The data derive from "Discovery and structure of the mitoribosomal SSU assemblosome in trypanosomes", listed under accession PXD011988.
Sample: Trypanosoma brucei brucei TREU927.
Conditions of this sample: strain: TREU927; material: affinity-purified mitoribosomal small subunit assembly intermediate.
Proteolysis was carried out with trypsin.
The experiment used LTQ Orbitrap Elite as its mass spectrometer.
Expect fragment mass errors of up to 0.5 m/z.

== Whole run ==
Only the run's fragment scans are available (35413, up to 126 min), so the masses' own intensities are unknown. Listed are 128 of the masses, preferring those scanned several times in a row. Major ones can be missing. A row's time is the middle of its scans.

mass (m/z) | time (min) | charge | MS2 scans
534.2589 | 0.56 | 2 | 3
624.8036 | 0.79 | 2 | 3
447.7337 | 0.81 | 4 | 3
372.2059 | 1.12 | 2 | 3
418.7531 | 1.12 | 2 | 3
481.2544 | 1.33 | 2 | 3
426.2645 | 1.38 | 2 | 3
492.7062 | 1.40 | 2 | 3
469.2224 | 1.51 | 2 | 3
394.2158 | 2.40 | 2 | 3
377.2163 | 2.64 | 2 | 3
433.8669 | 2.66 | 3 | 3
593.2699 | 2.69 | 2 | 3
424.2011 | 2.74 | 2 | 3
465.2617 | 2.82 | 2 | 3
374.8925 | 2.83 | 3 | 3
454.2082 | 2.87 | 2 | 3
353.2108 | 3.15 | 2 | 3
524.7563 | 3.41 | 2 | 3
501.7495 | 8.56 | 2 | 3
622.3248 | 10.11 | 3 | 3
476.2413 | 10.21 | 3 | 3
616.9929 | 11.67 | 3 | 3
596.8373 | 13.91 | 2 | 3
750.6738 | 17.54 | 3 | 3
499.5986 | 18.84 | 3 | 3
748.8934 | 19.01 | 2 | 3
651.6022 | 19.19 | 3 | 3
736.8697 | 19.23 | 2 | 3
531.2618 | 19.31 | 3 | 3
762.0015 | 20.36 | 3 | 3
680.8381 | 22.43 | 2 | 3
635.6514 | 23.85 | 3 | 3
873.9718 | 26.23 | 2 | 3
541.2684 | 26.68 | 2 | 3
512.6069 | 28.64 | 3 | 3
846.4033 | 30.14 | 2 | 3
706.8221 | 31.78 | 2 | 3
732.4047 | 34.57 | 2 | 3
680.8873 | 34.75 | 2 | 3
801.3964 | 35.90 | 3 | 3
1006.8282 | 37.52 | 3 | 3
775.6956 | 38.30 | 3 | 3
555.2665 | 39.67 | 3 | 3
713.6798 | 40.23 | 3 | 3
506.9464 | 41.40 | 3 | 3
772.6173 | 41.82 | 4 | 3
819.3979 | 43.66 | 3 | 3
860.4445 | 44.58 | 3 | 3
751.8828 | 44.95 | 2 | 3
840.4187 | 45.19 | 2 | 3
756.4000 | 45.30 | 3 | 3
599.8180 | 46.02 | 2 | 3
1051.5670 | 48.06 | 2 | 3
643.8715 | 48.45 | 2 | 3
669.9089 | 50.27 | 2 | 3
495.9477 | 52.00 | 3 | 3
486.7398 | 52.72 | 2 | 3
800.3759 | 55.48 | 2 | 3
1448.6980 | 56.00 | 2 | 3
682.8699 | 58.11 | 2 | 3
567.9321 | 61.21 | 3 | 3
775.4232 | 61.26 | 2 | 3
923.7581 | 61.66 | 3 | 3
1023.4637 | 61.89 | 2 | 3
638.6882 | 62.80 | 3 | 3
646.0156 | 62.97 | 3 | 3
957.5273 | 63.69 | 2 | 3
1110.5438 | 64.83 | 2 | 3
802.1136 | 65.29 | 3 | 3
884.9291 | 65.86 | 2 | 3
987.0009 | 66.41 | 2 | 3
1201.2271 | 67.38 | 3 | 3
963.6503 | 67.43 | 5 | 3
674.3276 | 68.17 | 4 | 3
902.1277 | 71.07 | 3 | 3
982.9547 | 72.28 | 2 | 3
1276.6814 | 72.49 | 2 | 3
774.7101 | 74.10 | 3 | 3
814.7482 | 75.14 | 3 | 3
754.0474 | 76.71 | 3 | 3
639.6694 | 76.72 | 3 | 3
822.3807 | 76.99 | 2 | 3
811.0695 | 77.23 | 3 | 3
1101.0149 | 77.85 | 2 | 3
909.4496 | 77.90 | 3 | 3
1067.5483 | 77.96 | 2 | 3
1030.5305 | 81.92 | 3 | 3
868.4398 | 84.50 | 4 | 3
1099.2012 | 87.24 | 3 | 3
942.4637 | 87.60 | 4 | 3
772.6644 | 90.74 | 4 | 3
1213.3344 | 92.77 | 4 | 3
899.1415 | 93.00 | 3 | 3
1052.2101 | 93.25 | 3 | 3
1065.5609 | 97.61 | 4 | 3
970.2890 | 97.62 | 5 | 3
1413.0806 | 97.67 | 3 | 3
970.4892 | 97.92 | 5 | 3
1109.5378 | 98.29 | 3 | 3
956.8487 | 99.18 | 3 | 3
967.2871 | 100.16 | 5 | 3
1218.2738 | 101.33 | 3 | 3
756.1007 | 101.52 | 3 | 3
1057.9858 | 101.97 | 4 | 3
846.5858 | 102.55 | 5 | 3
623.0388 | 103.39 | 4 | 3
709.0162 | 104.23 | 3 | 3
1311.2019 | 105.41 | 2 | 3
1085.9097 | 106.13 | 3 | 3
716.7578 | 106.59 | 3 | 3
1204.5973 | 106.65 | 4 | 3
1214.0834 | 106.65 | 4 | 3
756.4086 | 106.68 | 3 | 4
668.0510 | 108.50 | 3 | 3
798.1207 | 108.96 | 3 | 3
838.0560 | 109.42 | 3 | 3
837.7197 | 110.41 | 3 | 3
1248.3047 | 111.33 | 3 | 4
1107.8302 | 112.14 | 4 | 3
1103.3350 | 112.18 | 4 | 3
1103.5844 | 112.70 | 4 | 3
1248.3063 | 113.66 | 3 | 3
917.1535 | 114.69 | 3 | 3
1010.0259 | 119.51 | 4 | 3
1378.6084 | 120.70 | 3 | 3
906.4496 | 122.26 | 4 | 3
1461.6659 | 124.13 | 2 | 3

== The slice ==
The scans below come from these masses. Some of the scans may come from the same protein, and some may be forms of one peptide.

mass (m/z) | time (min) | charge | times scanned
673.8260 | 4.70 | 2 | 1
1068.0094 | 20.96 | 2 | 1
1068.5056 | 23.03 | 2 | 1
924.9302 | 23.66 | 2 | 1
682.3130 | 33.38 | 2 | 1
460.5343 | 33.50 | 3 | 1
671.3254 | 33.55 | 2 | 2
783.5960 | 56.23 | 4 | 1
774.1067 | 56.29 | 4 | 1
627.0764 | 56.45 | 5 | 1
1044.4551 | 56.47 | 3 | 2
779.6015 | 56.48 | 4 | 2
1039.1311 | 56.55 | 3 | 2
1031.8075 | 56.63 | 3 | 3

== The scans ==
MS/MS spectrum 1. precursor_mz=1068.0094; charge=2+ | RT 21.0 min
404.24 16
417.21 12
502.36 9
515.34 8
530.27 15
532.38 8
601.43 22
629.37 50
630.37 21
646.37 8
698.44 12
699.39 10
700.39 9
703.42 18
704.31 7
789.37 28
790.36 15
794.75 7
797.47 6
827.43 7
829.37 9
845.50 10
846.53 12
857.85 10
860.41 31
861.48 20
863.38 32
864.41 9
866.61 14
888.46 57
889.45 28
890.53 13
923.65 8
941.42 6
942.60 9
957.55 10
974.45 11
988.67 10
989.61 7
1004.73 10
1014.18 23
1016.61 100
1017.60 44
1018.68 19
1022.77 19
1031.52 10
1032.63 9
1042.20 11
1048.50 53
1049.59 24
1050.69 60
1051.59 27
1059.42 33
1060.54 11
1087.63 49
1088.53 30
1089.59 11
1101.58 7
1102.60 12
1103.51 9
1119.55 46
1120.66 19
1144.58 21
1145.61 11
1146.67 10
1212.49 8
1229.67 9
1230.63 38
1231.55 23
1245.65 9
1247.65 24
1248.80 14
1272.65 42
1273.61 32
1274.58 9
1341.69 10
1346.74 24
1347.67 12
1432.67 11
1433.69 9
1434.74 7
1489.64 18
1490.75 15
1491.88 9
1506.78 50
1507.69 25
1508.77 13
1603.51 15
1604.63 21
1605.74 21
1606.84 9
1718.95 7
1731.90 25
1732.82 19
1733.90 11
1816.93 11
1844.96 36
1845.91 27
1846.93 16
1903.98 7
Peak annotations:
y4 404.24
b3 417.21
a4 502.36
y5-NH3 515.34
b4 530.27
y5 532.38
a5 601.43
b5 629.37
b5 13C 630.37
y6 646.37
y7 703.42
y7 13C 704.31
b6 789.37
b6 13C 790.36
y16 2+ or a7 860.41
y8 863.38
y8 13C 864.41
b15 2+ 866.61
b7 888.46
b7 13C 889.45
y9-NH3 974.45
b8 1016.61
b8 13C 1017.60
y10-NH3 1031.52
y10 1048.50
y10 13C 1049.59
precursor-H2O 2+ 1059.42
b9 1087.63
b9 13C 1088.53
y11-H2O 1101.58
y11 1119.55
y11 13C 1120.66
b10 1144.58
b10 13C 1145.61
y12-NH3 1230.63
y12-NH3 13C 1231.55
y12 1247.65
y12 13C 1248.80
b11 1272.65
b11 13C 1273.61
y13 1346.74
y13 13C 1347.67
b12 1432.67
b12 13C 1433.69
b13 1489.64
b13 13C 1490.75
y14 1506.78
y14 13C 1507.69
y16 1718.95
b15 1731.90
b15 13C 1732.82
a16 1816.93
b16 1844.96
b16 13C 1845.91
Best candidate: MREIVC(+57.02)VQAGQC(+57.02)GNQIGSK
Confidence: 99%
From: Tubulin beta chain (TB927.1.2330, Q4GYY6)

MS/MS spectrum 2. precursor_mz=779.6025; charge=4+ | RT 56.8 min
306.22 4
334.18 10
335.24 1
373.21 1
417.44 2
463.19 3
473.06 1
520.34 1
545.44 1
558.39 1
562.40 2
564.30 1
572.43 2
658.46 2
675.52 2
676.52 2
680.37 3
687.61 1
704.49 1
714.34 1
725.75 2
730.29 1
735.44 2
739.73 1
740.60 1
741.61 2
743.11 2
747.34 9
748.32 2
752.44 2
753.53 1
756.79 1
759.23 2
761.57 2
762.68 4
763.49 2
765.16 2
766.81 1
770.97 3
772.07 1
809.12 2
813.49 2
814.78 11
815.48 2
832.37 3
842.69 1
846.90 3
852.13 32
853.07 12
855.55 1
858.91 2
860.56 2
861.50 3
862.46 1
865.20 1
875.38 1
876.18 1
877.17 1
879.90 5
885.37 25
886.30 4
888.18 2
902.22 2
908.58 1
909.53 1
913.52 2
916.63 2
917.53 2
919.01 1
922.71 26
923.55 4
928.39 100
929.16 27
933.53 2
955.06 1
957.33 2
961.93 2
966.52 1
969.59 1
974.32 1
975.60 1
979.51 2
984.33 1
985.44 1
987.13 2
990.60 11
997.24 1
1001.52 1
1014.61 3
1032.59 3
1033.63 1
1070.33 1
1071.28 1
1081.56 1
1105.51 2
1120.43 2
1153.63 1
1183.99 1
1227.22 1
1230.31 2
Peak annotations:
a2 306.22
b2 334.18
b3 463.19
b4 562.40
b5 675.52
y20 3+ 747.34
y22 3+ 814.78
y23 3+ 852.13
y7 860.56
y24 3+ 885.37
y25 3+ 928.39
y18 2+ 987.13
y26 3+ 990.60
y9-H2O 1014.61
y9 1032.59
y9 13C 1033.63
Best candidate: FWEVISDEHGVDPTGTYQGDSDLQLER, carrying a sodium ion in place of a proton (+21.982 Da) at an undetermined site
Confidence: 90%
From: Tubulin beta chain (TB927.1.2330, Q4GYY6)

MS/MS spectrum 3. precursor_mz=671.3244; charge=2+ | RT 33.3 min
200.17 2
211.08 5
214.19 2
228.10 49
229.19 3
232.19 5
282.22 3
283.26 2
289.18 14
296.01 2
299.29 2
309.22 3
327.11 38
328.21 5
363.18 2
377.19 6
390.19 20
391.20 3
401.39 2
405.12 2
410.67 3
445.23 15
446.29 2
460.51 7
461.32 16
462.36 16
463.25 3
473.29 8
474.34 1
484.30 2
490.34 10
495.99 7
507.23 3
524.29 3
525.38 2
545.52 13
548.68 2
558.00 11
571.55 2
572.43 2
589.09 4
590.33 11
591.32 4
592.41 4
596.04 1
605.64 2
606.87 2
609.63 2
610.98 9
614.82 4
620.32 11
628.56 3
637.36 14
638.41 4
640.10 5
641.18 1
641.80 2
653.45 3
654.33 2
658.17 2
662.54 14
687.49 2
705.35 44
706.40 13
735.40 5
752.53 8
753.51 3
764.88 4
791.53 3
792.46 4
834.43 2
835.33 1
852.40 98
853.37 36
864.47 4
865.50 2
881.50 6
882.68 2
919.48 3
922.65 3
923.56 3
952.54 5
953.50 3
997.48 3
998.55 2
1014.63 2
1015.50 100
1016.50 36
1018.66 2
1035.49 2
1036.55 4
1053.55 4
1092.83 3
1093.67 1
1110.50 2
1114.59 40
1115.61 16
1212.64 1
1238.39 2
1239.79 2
Peak annotations:
b2-NH3 211.08
b2 228.10
y2 232.19
y3 289.18
a3 299.29
b3-H2O 309.22
b3 327.11
y4 390.19
y4 13C 391.20
y5 461.32
b4-NH3 473.29
b4-NH3 13C 474.34
b4 490.34
y10 2+ 558.00
y6 590.33
y6 13C 591.32
y11 2+ 614.82
b5-NH3 620.32
b5 637.36
b5 13C 638.41
precursor-H2O 2+ 662.54
y7 705.35
y7 13C 706.40
b6-NH3 735.40
b6 752.53
b6 13C 753.51
y8 852.40
y8 13C 853.37
b7-NH3 864.47
b7-NH3 13C 865.50
b7 881.50
b7 13C 882.68
b8 952.54
b8 13C 953.50
y9-H2O 997.48
y9-H2O 13C 998.55
y9 1015.50
y9 13C 1016.50
b9-H2O 1035.49
b9-NH3 1036.55
b9 1053.55
b10 1110.50
y10 1114.59
y10 13C 1115.61
Best candidate: INVYFDEATGGR
Confidence: 99%
From: Tubulin beta chain (TB927.1.2330, Q4GYY6)

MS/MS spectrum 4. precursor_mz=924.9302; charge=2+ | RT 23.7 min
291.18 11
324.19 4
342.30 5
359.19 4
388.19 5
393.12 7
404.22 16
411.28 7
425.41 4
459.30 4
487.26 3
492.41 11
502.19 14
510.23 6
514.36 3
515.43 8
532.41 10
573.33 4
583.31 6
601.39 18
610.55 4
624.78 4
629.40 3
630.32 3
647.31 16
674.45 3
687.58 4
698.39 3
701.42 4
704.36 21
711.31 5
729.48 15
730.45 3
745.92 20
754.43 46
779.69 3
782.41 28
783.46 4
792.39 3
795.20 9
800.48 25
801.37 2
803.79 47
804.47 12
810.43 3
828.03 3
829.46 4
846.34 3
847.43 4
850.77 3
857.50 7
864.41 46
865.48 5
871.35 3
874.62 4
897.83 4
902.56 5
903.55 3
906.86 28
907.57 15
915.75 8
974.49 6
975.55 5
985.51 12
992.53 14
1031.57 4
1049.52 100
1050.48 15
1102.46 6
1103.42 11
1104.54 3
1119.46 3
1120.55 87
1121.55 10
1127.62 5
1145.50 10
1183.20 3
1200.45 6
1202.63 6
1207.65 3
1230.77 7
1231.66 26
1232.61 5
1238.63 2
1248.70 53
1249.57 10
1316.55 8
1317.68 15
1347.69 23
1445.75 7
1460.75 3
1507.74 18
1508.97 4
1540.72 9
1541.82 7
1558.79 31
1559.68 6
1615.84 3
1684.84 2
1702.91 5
Compared with scan 1, the neutral mass is about 286.16 Da lighter. Recurring here: that scan's y4 and y5. Shifted by that mass: scan 1's b15 to 1445.75 (b13 here), b16 to 1558.79 (b14 here).
Peak annotations:
y3 291.18
b3-H2O 324.19
b3 342.30
y4 404.22
b4 502.19
y5-H2O 514.36
y5-NH3 515.43
y5 532.41
a5 573.33
b5-H2O 583.31
b5 601.39
y6-H2O 629.40
y6 647.31
y13 2+ 674.45
a6 701.42
y7 704.36
b6 729.48
b6 13C 730.45
y14 2+ 754.43
b7-H2O 782.41
b7 800.48
b7 13C 801.37
y15 2+ 803.79
a8 829.46
y8-H2O 846.34
y8-NH3 847.43
b8 857.50
y8 864.41
y8 13C 865.48
precursor-H2O 2+ 915.75
y9-H2O 974.49
b9 985.51
y9 992.53
y10-H2O 1031.57
y10 1049.52
y10 13C 1050.48
y11-H2O 1102.46
y11 1120.55
y11 13C 1121.55
b10-H2O 1127.62
b10 1145.50
b11 1202.63
y12-NH3 1231.66
y12-NH3 13C 1232.61
y12 1248.70
y12 13C 1249.57
b12 1317.68
y13 1347.69
b13 1445.75
y14 1507.74
b14-H2O 1540.72
b14 1558.79
b14 13C 1559.68
b15 1615.84
b16-H2O 1684.84
Best candidate: EIVC(+57.02)VQAGQC(+57.02)GN(+0.98)QIGSK
Confidence: 95%
From: Tubulin beta chain (TB927.1.2330, Q4GYY6)

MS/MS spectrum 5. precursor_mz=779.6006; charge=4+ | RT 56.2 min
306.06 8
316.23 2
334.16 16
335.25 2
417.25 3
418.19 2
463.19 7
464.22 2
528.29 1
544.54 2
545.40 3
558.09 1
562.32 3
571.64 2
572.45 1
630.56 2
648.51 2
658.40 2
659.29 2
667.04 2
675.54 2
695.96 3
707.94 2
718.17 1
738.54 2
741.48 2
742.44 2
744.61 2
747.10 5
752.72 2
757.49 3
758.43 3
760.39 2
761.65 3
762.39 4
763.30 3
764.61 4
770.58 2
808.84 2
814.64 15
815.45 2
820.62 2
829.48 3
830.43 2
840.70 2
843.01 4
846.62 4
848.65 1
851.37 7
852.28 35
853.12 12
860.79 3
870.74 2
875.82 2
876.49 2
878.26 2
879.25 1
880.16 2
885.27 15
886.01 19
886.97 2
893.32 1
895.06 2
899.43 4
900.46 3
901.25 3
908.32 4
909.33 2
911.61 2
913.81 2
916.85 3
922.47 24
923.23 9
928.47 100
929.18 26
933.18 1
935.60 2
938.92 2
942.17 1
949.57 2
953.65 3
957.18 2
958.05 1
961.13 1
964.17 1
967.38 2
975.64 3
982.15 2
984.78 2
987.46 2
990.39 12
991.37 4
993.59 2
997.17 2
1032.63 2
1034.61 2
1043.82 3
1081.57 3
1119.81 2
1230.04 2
Peak annotations: no assignments
Best candidate: not identified

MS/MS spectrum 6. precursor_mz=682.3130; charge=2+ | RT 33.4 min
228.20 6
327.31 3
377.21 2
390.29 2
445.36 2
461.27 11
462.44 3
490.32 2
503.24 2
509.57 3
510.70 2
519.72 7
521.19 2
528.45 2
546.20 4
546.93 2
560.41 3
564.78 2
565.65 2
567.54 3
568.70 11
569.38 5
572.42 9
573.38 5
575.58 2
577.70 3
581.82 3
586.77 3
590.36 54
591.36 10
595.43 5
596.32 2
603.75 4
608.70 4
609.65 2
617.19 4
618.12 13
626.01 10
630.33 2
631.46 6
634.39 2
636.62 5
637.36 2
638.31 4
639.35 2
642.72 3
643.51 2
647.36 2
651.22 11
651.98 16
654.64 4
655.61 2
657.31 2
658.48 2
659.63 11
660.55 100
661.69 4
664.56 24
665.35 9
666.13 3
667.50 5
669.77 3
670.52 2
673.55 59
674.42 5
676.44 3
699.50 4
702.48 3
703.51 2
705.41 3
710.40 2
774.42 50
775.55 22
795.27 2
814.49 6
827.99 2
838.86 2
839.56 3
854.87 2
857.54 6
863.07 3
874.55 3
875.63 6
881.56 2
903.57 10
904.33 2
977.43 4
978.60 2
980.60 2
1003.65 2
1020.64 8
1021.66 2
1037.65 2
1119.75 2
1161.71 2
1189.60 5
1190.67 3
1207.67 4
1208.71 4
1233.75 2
Compared with scan 3, this peptide measures about 21.98 Da heavier. Shared peaks include scan 3's b2, b3, b4, y4, y5 and y6. Moved by the same mass, divided by the ion's charge: that scan's b6 to 774.42, b7 to 903.57, y10 2+ to 568.70, y11 2+ to 626.01.
Peak annotations:
b2 228.20
b3 327.31
y4 390.29
y5 461.27
b4 490.32
y10 2+ 568.70
y6-H2O 572.42
y6 590.36
y6 13C 591.36
y11 2+ 626.01
precursor-H2O 2+ 673.55
y7-NH3 710.40
b6 774.42
b6 13C 775.55
b7 903.57
b11 1189.60
b11 13C 1190.67
Best candidate: INVYFDEATGGR with a sodium ion in place of a proton (+21.982 Da) (unlocalised)
Confidence: 90%
From: Tubulin beta chain (TB927.1.2330, Q4GYY6)

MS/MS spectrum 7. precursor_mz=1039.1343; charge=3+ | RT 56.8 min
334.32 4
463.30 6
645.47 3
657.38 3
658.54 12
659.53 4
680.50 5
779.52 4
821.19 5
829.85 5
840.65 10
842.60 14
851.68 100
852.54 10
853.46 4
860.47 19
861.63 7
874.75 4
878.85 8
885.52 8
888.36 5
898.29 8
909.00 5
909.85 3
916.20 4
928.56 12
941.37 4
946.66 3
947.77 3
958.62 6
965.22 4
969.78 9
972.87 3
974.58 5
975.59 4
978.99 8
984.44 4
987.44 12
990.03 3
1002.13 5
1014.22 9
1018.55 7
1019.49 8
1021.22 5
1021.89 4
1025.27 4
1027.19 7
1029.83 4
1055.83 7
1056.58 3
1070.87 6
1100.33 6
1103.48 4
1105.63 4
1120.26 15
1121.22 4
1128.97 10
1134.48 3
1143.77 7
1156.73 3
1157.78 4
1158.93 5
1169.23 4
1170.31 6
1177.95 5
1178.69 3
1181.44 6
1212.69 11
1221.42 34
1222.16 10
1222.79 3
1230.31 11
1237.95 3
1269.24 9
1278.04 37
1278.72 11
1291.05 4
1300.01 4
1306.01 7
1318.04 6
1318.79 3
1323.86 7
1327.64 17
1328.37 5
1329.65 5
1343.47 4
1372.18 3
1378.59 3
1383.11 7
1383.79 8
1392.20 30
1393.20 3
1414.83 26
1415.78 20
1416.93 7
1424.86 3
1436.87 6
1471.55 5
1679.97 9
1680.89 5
The same neutral mass as scan 2, at another charge and at about the same time. The peaks in common include that scan's b2, b3, y7, y18 2+, y24 3+ and y25 3+.
Peak annotations:
b2 334.32
b3 463.30
y5 658.54
y5 13C 659.53
y15 2+ 840.65
y7-H2O 842.60
y7 860.47
y7 13C 861.63
y24 3+ 885.52
y16 2+ 909.00
y25 3+ 928.56
b17-H2O 2+ 969.78
y18 2+ 987.44
y19 2+ 1055.83
b20 2+ 1128.97
y22 2+ 1221.42
y23 2+ 1278.04
y11 1323.86
y12 1424.86
b12 1436.87
y15 1679.97
y15 13C 1680.89
Best candidate: FWEVISDEHGVDPTGTYQGDSDLQLER and a sodium ion in place of a proton (+21.982 Da), position not fixed by the fragments
Confidence: 90%
From: Tubulin beta chain (TB927.1.2330, Q4GYY6)

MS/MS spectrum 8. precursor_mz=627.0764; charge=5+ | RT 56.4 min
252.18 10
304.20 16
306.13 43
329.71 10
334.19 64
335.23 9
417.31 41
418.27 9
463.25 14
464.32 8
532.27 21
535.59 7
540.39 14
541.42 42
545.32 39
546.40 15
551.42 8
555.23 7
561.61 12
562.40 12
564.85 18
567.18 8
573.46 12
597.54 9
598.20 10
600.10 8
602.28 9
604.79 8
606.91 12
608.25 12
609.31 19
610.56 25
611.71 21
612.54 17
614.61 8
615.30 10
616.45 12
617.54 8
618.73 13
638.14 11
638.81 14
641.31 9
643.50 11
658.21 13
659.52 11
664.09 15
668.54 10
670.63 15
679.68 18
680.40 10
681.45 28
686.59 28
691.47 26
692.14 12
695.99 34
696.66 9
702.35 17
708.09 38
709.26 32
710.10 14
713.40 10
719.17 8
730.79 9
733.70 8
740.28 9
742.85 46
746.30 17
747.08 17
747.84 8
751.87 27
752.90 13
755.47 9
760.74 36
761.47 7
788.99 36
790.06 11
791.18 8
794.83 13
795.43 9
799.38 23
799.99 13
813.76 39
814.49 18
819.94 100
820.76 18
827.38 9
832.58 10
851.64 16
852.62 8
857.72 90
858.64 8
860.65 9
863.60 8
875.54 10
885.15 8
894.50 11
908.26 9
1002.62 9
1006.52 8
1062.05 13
Against scan 2, the neutral mass is about 15.96 Da heavier. The peaks in common include that scan's b2, b3 and b4. Moved by the same mass, divided by the ion's charge: scan 2's y22 3+ to 819.94, y23 3+ to 857.72.
Peak annotations:
y2 304.20
a2 306.13
b2 334.19
y3 417.31
y3 13C 418.27
b3 463.25
y4 545.32
y4 13C 546.40
b4 562.40
y10 2+ 600.10
b12 2+ 708.09
y13 2+ 760.74
y22 3+ 819.94
y23 3+ 857.72
b8 1006.52
Best candidate: FWEVISDEHGVDPTGTYQGDSDLQLER plus a calcium ion in place of two protons (+37.947 Da), site not determined
Confidence: 90%
From: Tubulin beta chain (TB927.1.2330, Q4GYY6)

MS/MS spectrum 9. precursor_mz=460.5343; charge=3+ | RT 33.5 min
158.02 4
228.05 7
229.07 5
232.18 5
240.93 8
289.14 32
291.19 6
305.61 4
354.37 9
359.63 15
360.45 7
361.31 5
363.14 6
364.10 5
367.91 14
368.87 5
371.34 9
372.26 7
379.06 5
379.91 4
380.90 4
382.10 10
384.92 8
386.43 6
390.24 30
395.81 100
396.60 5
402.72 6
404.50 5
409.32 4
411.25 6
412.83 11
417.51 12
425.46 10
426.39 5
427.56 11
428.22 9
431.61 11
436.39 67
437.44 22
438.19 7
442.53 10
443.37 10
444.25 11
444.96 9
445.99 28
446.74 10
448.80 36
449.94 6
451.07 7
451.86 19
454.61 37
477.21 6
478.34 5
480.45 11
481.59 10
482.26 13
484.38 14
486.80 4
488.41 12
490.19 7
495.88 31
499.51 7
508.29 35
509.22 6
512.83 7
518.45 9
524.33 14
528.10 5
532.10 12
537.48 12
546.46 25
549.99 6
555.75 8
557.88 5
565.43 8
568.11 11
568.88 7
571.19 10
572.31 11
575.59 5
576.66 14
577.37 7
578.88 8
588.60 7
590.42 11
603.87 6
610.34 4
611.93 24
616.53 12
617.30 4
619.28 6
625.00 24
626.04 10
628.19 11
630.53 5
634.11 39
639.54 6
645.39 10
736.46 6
Relative to scan 3, the neutral mass is about 37.95 Da heavier. Recurring here: scan 3's b2, b4, y2, y3, y4 and y6. Shifted by that mass, divided by the ion's charge: scan 3's y10 2+ to 576.66, y11 2+ to 634.11.
Peak annotations:
b2 228.05
y2 232.18
y3 289.14
y4 390.24
b6 2+ 395.81
y5-NH3 444.25
y8 2+ 445.99
precursor-H2O 3+ 454.61
b4 490.19
b8 2+ 495.88
b9 2+ 546.46
y10 2+ 576.66
y6 590.42
y11 2+ 634.11
Best candidate: INVYFDEATGGR, carrying a calcium ion in place of two protons (+37.947 Da) at an undetermined site
Confidence: 90%
From: Tubulin beta chain (TB927.1.2330, Q4GYY6)

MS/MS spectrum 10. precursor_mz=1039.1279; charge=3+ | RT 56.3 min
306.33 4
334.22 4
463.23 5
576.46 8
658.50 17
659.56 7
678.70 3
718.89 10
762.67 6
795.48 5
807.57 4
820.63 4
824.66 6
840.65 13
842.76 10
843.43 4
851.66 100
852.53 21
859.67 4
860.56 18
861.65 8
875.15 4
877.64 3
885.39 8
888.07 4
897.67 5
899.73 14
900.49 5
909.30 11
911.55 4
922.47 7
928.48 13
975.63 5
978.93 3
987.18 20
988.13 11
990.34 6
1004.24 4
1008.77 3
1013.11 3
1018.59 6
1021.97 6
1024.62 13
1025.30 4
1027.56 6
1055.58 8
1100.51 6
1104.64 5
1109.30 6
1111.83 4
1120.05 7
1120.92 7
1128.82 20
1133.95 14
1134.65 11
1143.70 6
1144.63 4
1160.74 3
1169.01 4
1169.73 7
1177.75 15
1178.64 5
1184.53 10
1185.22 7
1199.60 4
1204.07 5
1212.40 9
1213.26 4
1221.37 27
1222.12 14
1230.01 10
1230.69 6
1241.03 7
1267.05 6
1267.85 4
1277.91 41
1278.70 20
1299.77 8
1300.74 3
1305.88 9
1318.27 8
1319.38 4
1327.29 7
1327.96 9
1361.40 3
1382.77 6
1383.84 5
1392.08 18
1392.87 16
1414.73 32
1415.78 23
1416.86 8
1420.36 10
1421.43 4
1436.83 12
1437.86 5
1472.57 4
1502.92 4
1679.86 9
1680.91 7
Peak annotations: no assignments
Best candidate: not identified

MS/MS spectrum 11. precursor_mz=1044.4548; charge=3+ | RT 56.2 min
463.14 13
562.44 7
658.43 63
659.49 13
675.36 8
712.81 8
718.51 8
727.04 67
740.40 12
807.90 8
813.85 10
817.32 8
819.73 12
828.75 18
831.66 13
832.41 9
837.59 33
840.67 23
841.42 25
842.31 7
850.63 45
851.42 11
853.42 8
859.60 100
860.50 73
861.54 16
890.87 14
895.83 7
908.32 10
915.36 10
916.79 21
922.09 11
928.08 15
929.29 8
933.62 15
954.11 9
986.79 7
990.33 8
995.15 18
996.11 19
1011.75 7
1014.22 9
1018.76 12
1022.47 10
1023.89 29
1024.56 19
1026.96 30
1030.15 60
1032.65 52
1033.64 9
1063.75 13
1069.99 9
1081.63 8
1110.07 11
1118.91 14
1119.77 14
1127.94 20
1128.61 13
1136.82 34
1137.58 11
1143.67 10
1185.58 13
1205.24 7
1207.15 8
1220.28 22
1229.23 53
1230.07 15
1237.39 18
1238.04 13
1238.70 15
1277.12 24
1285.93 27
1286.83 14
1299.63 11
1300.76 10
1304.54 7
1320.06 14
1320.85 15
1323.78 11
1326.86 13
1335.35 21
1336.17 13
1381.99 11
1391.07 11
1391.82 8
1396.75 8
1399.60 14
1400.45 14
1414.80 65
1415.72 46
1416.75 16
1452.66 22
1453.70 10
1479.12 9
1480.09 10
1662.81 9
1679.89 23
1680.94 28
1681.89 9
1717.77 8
Compared with scan 7, this peptide measures about 15.96 Da heavier. Recurring here: scan 7's y5, y7, y11, y15 and y15 2+. Moved by the same mass, divided by the ion's charge: that scan's b12 to 1452.66, b20 2+ to 1136.82, y18 2+ to 995.15, y19 2+ to 1063.75, y22 2+ to 1229.23.
Peak annotations:
b4 562.44
y5 658.43
y5 13C 659.49
b5 675.36
y12 2+ 712.81
b12 2+ 727.04
y15 2+ 840.67
y7 860.50
y7 13C 861.54
b16-H2O 2+ 895.83
y18 2+ 995.15
y9 1032.65
y9 13C 1033.64
y19 2+ 1063.75
b19-H2O 2+ 1069.99
b20 2+ 1136.82
b9 1143.67
y21 2+ 1185.58
y22 2+ 1229.23
b11 1299.63
b11 13C 1300.76
y11 1323.78
y24 2+ 1335.35
y25 2+ 1399.60
b25 2+ 1414.80
b12 1452.66
b12 13C 1453.70
b26 2+ 1479.12
y15-NH3 1662.81
y15 1679.89
y15 13C 1680.94
Best candidate: FWEVISDEHGVDPTGTYQGDSDLQLER with a calcium ion in place of two protons (+37.947 Da) (unlocalised)
Confidence: 90%
From: Tubulin beta chain (TB927.1.2330, Q4GYY6)

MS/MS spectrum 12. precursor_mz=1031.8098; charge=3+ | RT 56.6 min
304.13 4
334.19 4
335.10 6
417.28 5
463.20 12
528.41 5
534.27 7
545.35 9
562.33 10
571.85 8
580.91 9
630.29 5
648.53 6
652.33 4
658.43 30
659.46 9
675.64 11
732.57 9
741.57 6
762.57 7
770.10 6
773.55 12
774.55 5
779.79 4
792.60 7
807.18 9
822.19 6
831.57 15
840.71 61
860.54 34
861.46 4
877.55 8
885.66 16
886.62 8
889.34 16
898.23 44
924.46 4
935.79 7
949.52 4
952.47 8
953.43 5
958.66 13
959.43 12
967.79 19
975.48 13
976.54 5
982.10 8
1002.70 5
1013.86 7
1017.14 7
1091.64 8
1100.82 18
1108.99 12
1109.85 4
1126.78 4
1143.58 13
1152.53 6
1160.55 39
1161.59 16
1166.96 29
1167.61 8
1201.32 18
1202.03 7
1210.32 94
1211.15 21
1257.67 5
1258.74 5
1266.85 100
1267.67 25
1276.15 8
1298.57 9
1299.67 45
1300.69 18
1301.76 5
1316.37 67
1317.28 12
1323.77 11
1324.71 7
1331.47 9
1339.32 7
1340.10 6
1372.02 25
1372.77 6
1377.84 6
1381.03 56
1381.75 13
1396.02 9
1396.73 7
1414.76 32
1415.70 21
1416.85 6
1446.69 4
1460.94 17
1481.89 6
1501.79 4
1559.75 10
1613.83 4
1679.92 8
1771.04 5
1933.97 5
Against scan 2, this peptide measures about 21.97 Da lighter. The peaks in common include that scan's b2, b3, b4 and y7.
Peak annotations:
y2 304.13
b2 334.19
y3 417.28
b3 463.20
y4-NH3 528.41
y4 545.35
b4 562.33
y10 2+ 580.91
y5 658.43
y5 13C 659.46
y13-H2O 2+ 732.57
y13 2+ 741.57
b6 762.57
y6 773.55
y6 13C 774.55
b14 2+ or y22 3+ 807.18
y15-H2O 2+ 831.57
y15 2+ 840.71
y7 860.54
y7 13C 861.46
b7 877.55
y16 2+ 898.23
b17-H2O 2+ 958.66
b17 2+ 967.79
y8 975.48
y8 13C 976.54
y20 2+ or b20-NH3 2+ 1108.99
b9 1143.58
y10 1160.55
y10 13C 1161.59
y21 2+ 1166.96
y22-H2O 2+ 1201.32
y22 2+ 1210.32
y23-H2O 2+ 1257.67
y23 2+ 1266.85
b11 1299.67
b11 13C 1300.69
y24 2+ 1316.37
y11 1323.77
y11 13C 1324.71
b24 2+ 1339.32
y25 2+ 1381.03
b25 2+ 1396.02
b12-H2O 1396.73
b12 1414.76
b12 13C 1415.70
y13 1481.89
y15 1679.92
b17 1933.97
Best candidate: FWEVISDEHGVDPTGTYQGDSDLQLER
Confidence: 99%
From: Tubulin beta chain (TB927.1.2330, Q4GYY6)

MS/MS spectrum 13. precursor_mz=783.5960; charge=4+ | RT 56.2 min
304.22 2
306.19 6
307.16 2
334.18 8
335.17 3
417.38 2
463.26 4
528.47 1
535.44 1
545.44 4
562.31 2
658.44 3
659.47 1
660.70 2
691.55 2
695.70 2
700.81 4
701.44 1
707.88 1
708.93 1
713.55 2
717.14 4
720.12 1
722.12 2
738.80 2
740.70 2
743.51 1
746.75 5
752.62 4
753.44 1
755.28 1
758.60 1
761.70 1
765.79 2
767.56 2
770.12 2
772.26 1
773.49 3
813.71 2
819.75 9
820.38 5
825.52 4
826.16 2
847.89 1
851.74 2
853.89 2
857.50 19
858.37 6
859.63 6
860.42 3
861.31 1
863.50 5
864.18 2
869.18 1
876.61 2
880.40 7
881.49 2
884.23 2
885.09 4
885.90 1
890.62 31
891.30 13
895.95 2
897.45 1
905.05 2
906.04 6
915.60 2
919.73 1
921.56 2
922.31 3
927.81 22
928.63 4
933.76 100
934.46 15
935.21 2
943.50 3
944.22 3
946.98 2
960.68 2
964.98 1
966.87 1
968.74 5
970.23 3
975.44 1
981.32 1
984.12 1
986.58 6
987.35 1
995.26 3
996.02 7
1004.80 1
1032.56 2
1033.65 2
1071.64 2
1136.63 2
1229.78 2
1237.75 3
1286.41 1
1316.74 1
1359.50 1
Peak annotations: no assignments
Best candidate: unassigned

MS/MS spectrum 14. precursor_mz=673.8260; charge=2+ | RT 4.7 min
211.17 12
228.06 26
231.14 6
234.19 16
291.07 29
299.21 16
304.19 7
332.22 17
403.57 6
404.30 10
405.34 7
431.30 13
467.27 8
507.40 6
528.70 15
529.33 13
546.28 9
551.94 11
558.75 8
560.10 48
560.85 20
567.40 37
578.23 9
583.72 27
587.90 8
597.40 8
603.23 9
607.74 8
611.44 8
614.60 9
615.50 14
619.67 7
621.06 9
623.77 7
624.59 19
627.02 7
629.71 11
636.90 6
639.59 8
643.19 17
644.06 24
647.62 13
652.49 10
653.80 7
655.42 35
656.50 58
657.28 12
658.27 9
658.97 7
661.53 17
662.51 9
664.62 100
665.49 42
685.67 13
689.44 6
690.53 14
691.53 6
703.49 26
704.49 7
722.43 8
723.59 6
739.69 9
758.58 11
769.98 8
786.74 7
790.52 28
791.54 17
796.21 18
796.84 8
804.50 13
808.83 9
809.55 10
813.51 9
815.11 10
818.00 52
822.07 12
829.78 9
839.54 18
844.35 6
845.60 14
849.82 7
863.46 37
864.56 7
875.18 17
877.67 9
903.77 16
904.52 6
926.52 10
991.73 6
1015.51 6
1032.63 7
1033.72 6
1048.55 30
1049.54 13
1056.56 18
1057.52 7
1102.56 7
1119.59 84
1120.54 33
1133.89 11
Relative to scan 1, this peptide measures about 788.37 Da lighter. The peaks in common include scan 1's y4, y7, y8, y10 and y11. Shifted by that mass: scan 1's b8 to 228.06 (b2 here), b9 to 299.21 (b3 here), b16 to 1056.56 (b10 here).
Peak annotations:
b2-NH3 211.17
b2 228.06
y2 234.19
b3 299.21
y4 404.30
b5-NH3 467.27
y12 2+ 624.59
precursor-H2O 2+ 664.62
y7 703.49
y7 13C 704.49
y8 863.46
y8 13C 864.56
b9-NH3 926.52
y10 1048.55
y10 13C 1049.54
b10 1056.56
b10 13C 1057.52
y11-NH3 1102.56
y11 1119.59
y11 13C 1120.54
Best candidate: VQAGQC(+57.02)GNQIGSK
Confidence: 99%
From: Tubulin beta chain (TB927.1.2330, Q4GYY6)

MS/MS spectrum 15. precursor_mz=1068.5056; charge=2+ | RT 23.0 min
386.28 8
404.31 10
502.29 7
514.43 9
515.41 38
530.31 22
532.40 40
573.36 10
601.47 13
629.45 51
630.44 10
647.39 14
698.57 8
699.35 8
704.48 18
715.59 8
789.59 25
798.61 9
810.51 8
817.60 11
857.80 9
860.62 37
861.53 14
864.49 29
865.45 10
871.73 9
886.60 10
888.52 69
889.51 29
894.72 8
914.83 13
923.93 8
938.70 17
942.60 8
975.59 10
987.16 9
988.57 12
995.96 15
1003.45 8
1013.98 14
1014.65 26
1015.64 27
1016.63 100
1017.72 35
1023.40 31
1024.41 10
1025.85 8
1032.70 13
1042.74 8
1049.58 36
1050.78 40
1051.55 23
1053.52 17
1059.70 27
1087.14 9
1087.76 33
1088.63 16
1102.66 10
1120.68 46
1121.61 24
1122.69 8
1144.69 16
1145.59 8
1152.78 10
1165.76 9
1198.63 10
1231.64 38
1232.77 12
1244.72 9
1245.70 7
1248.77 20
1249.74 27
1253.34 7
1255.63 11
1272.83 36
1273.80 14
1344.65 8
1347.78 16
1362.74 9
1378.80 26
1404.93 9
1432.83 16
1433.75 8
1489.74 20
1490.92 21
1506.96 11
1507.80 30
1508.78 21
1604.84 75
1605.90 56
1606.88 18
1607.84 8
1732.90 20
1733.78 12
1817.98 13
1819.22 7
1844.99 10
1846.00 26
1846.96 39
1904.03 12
Compared with scan 1, this peptide measures about 0.99 Da heavier. Recurring here: scan 1's b7, b8, b9, b10, b11, b12, y4 and y5.
Peak annotations:
y4-H2O 386.28
y4 404.31
a4 502.29
y5-H2O 514.43
y5-NH3 515.41
b4 530.31
y5 532.40
a5 601.47
b5 629.45
y6 647.39
y7 704.48
b6 789.59
y16 2+ or a7 860.62
y8 864.49
y8 13C 865.45
b7 888.52
b7 13C 889.51
y9-NH3 975.59
a8 988.57
y18 2+ 1003.45
b8 1016.63
b8 13C 1017.72
y10 1049.58
b9 1087.76
b9 13C 1088.63
y11-H2O 1102.66
y11 1120.68
y11 13C 1121.61
b10 1144.69
b10 13C 1145.59
y12-NH3 1231.64
y12-NH3 13C 1232.77
a11 1244.72
y12 1248.77
b11-NH3 1255.63
b11 1272.83
b11 13C 1273.80
y13 1347.78
b12 1432.83
b12 13C 1433.75
b13 or y14-H2O 1489.74
y14 1507.80
y14 13C 1508.78
b14 1604.84
b14 13C 1605.90
y15 1606.88
y15 13C 1607.84
b15 1732.90
b15 13C 1733.78
a16 1817.98
b16 1846.00
Best candidate: MREIVC(+57.02)VQAGQC(+57.02)GN(+0.98)QIGSK
Confidence: 98%
From: Tubulin beta chain (TB927.1.2330, Q4GYY6)

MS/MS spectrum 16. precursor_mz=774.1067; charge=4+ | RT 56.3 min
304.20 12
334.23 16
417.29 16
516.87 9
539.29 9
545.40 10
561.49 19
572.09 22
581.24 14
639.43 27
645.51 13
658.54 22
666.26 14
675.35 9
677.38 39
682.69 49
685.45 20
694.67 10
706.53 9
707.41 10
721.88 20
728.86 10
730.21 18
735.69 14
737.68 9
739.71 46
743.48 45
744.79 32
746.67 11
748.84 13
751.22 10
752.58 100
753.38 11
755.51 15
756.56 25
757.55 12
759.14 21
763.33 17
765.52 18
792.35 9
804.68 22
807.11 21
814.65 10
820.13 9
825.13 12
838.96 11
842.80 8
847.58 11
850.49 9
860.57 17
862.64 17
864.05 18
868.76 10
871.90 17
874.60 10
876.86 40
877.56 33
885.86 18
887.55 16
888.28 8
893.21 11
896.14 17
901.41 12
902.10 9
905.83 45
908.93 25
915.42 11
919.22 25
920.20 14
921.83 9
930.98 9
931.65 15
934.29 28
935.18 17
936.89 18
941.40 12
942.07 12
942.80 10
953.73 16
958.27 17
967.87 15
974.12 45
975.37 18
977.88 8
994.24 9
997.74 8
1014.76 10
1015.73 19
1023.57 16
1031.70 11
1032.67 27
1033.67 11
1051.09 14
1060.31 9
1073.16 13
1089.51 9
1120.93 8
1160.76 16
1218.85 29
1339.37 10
Same neutral mass as scan 12, at another charge and at about the same time. Recurring here: scan 12's b7, b24 2+, y2, y3, y4, y5, y7 and y10.
Peak annotations:
y2 304.20
b2 334.23
y3 417.29
y4 545.40
y5 658.54
b5 675.35
y20 3+ 739.71
b13 2+ or y6-NH3 756.56
y7 860.57
b7 877.56
b18 2+ 1031.70
y9 1032.67
y9 13C 1033.67
b19 2+ 1060.31
y10 1160.76
b22 2+ 1218.85
b24 2+ 1339.37
Best candidate: FWEVISDEHGVDPTGTYQGDSDLQLER
Confidence: 99%
From: Tubulin beta chain (TB927.1.2330, Q4GYY6)

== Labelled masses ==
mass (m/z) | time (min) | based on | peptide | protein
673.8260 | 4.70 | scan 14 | VQAGQC(+57.02)GNQIGSK | Tubulin beta chain (Q4GYY6)
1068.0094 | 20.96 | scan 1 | MREIVC(+57.02)VQAGQC(+57.02)GNQIGSK | Tubulin beta chain (Q4GYY6)
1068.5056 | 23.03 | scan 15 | MREIVC(+57.02)VQAGQC(+57.02)GN(+0.98)QIGSK | Tubulin beta chain (Q4GYY6)
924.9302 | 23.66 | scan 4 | EIVC(+57.02)VQAGQC(+57.02)GN(+0.98)QIGSK | Tubulin beta chain (Q4GYY6)
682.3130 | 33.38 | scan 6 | INVYFDEATGGR, carrying a sodium ion in place of a proton (+21.982 Da) at an undetermined site | Tubulin beta chain (Q4GYY6)
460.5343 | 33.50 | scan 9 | INVYFDEATGGR and a calcium ion in place of two protons (+37.947 Da), position not fixed by the fragments | Tubulin beta chain (Q4GYY6)
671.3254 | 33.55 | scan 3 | INVYFDEATGGR | Tubulin beta chain (Q4GYY6)
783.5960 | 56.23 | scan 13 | unknown | -
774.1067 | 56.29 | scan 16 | FWEVISDEHGVDPTGTYQGDSDLQLER | Tubulin beta chain (Q4GYY6)
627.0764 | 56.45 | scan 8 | FWEVISDEHGVDPTGTYQGDSDLQLER and a calcium ion in place of two protons (+37.947 Da), position not fixed by the fragments | Tubulin beta chain (Q4GYY6)
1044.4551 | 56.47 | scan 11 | FWEVISDEHGVDPTGTYQGDSDLQLER, carrying a calcium ion in place of two protons (+37.947 Da) at an undetermined site | Tubulin beta chain (Q4GYY6)
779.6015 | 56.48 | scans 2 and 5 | FWEVISDEHGVDPTGTYQGDSDLQLER plus a sodium ion in place of a proton (+21.982 Da), site not determined | Tubulin beta chain (Q4GYY6)
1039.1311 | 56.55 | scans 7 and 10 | FWEVISDEHGVDPTGTYQGDSDLQLER + a sodium ion in place of a proton (+21.982 Da) (site open) | Tubulin beta chain (Q4GYY6)
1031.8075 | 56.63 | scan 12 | FWEVISDEHGVDPTGTYQGDSDLQLER | Tubulin beta chain (Q4GYY6)

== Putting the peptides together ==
- Scans 1, 2, 3, 4, 6, 7, 8, 9, 11, 12, 14, 15 and 16: 5 peptides of Tubulin beta chain (TB927.1.2330, Q4GYY6). These scans cover residues 1-58 of its 442 residues.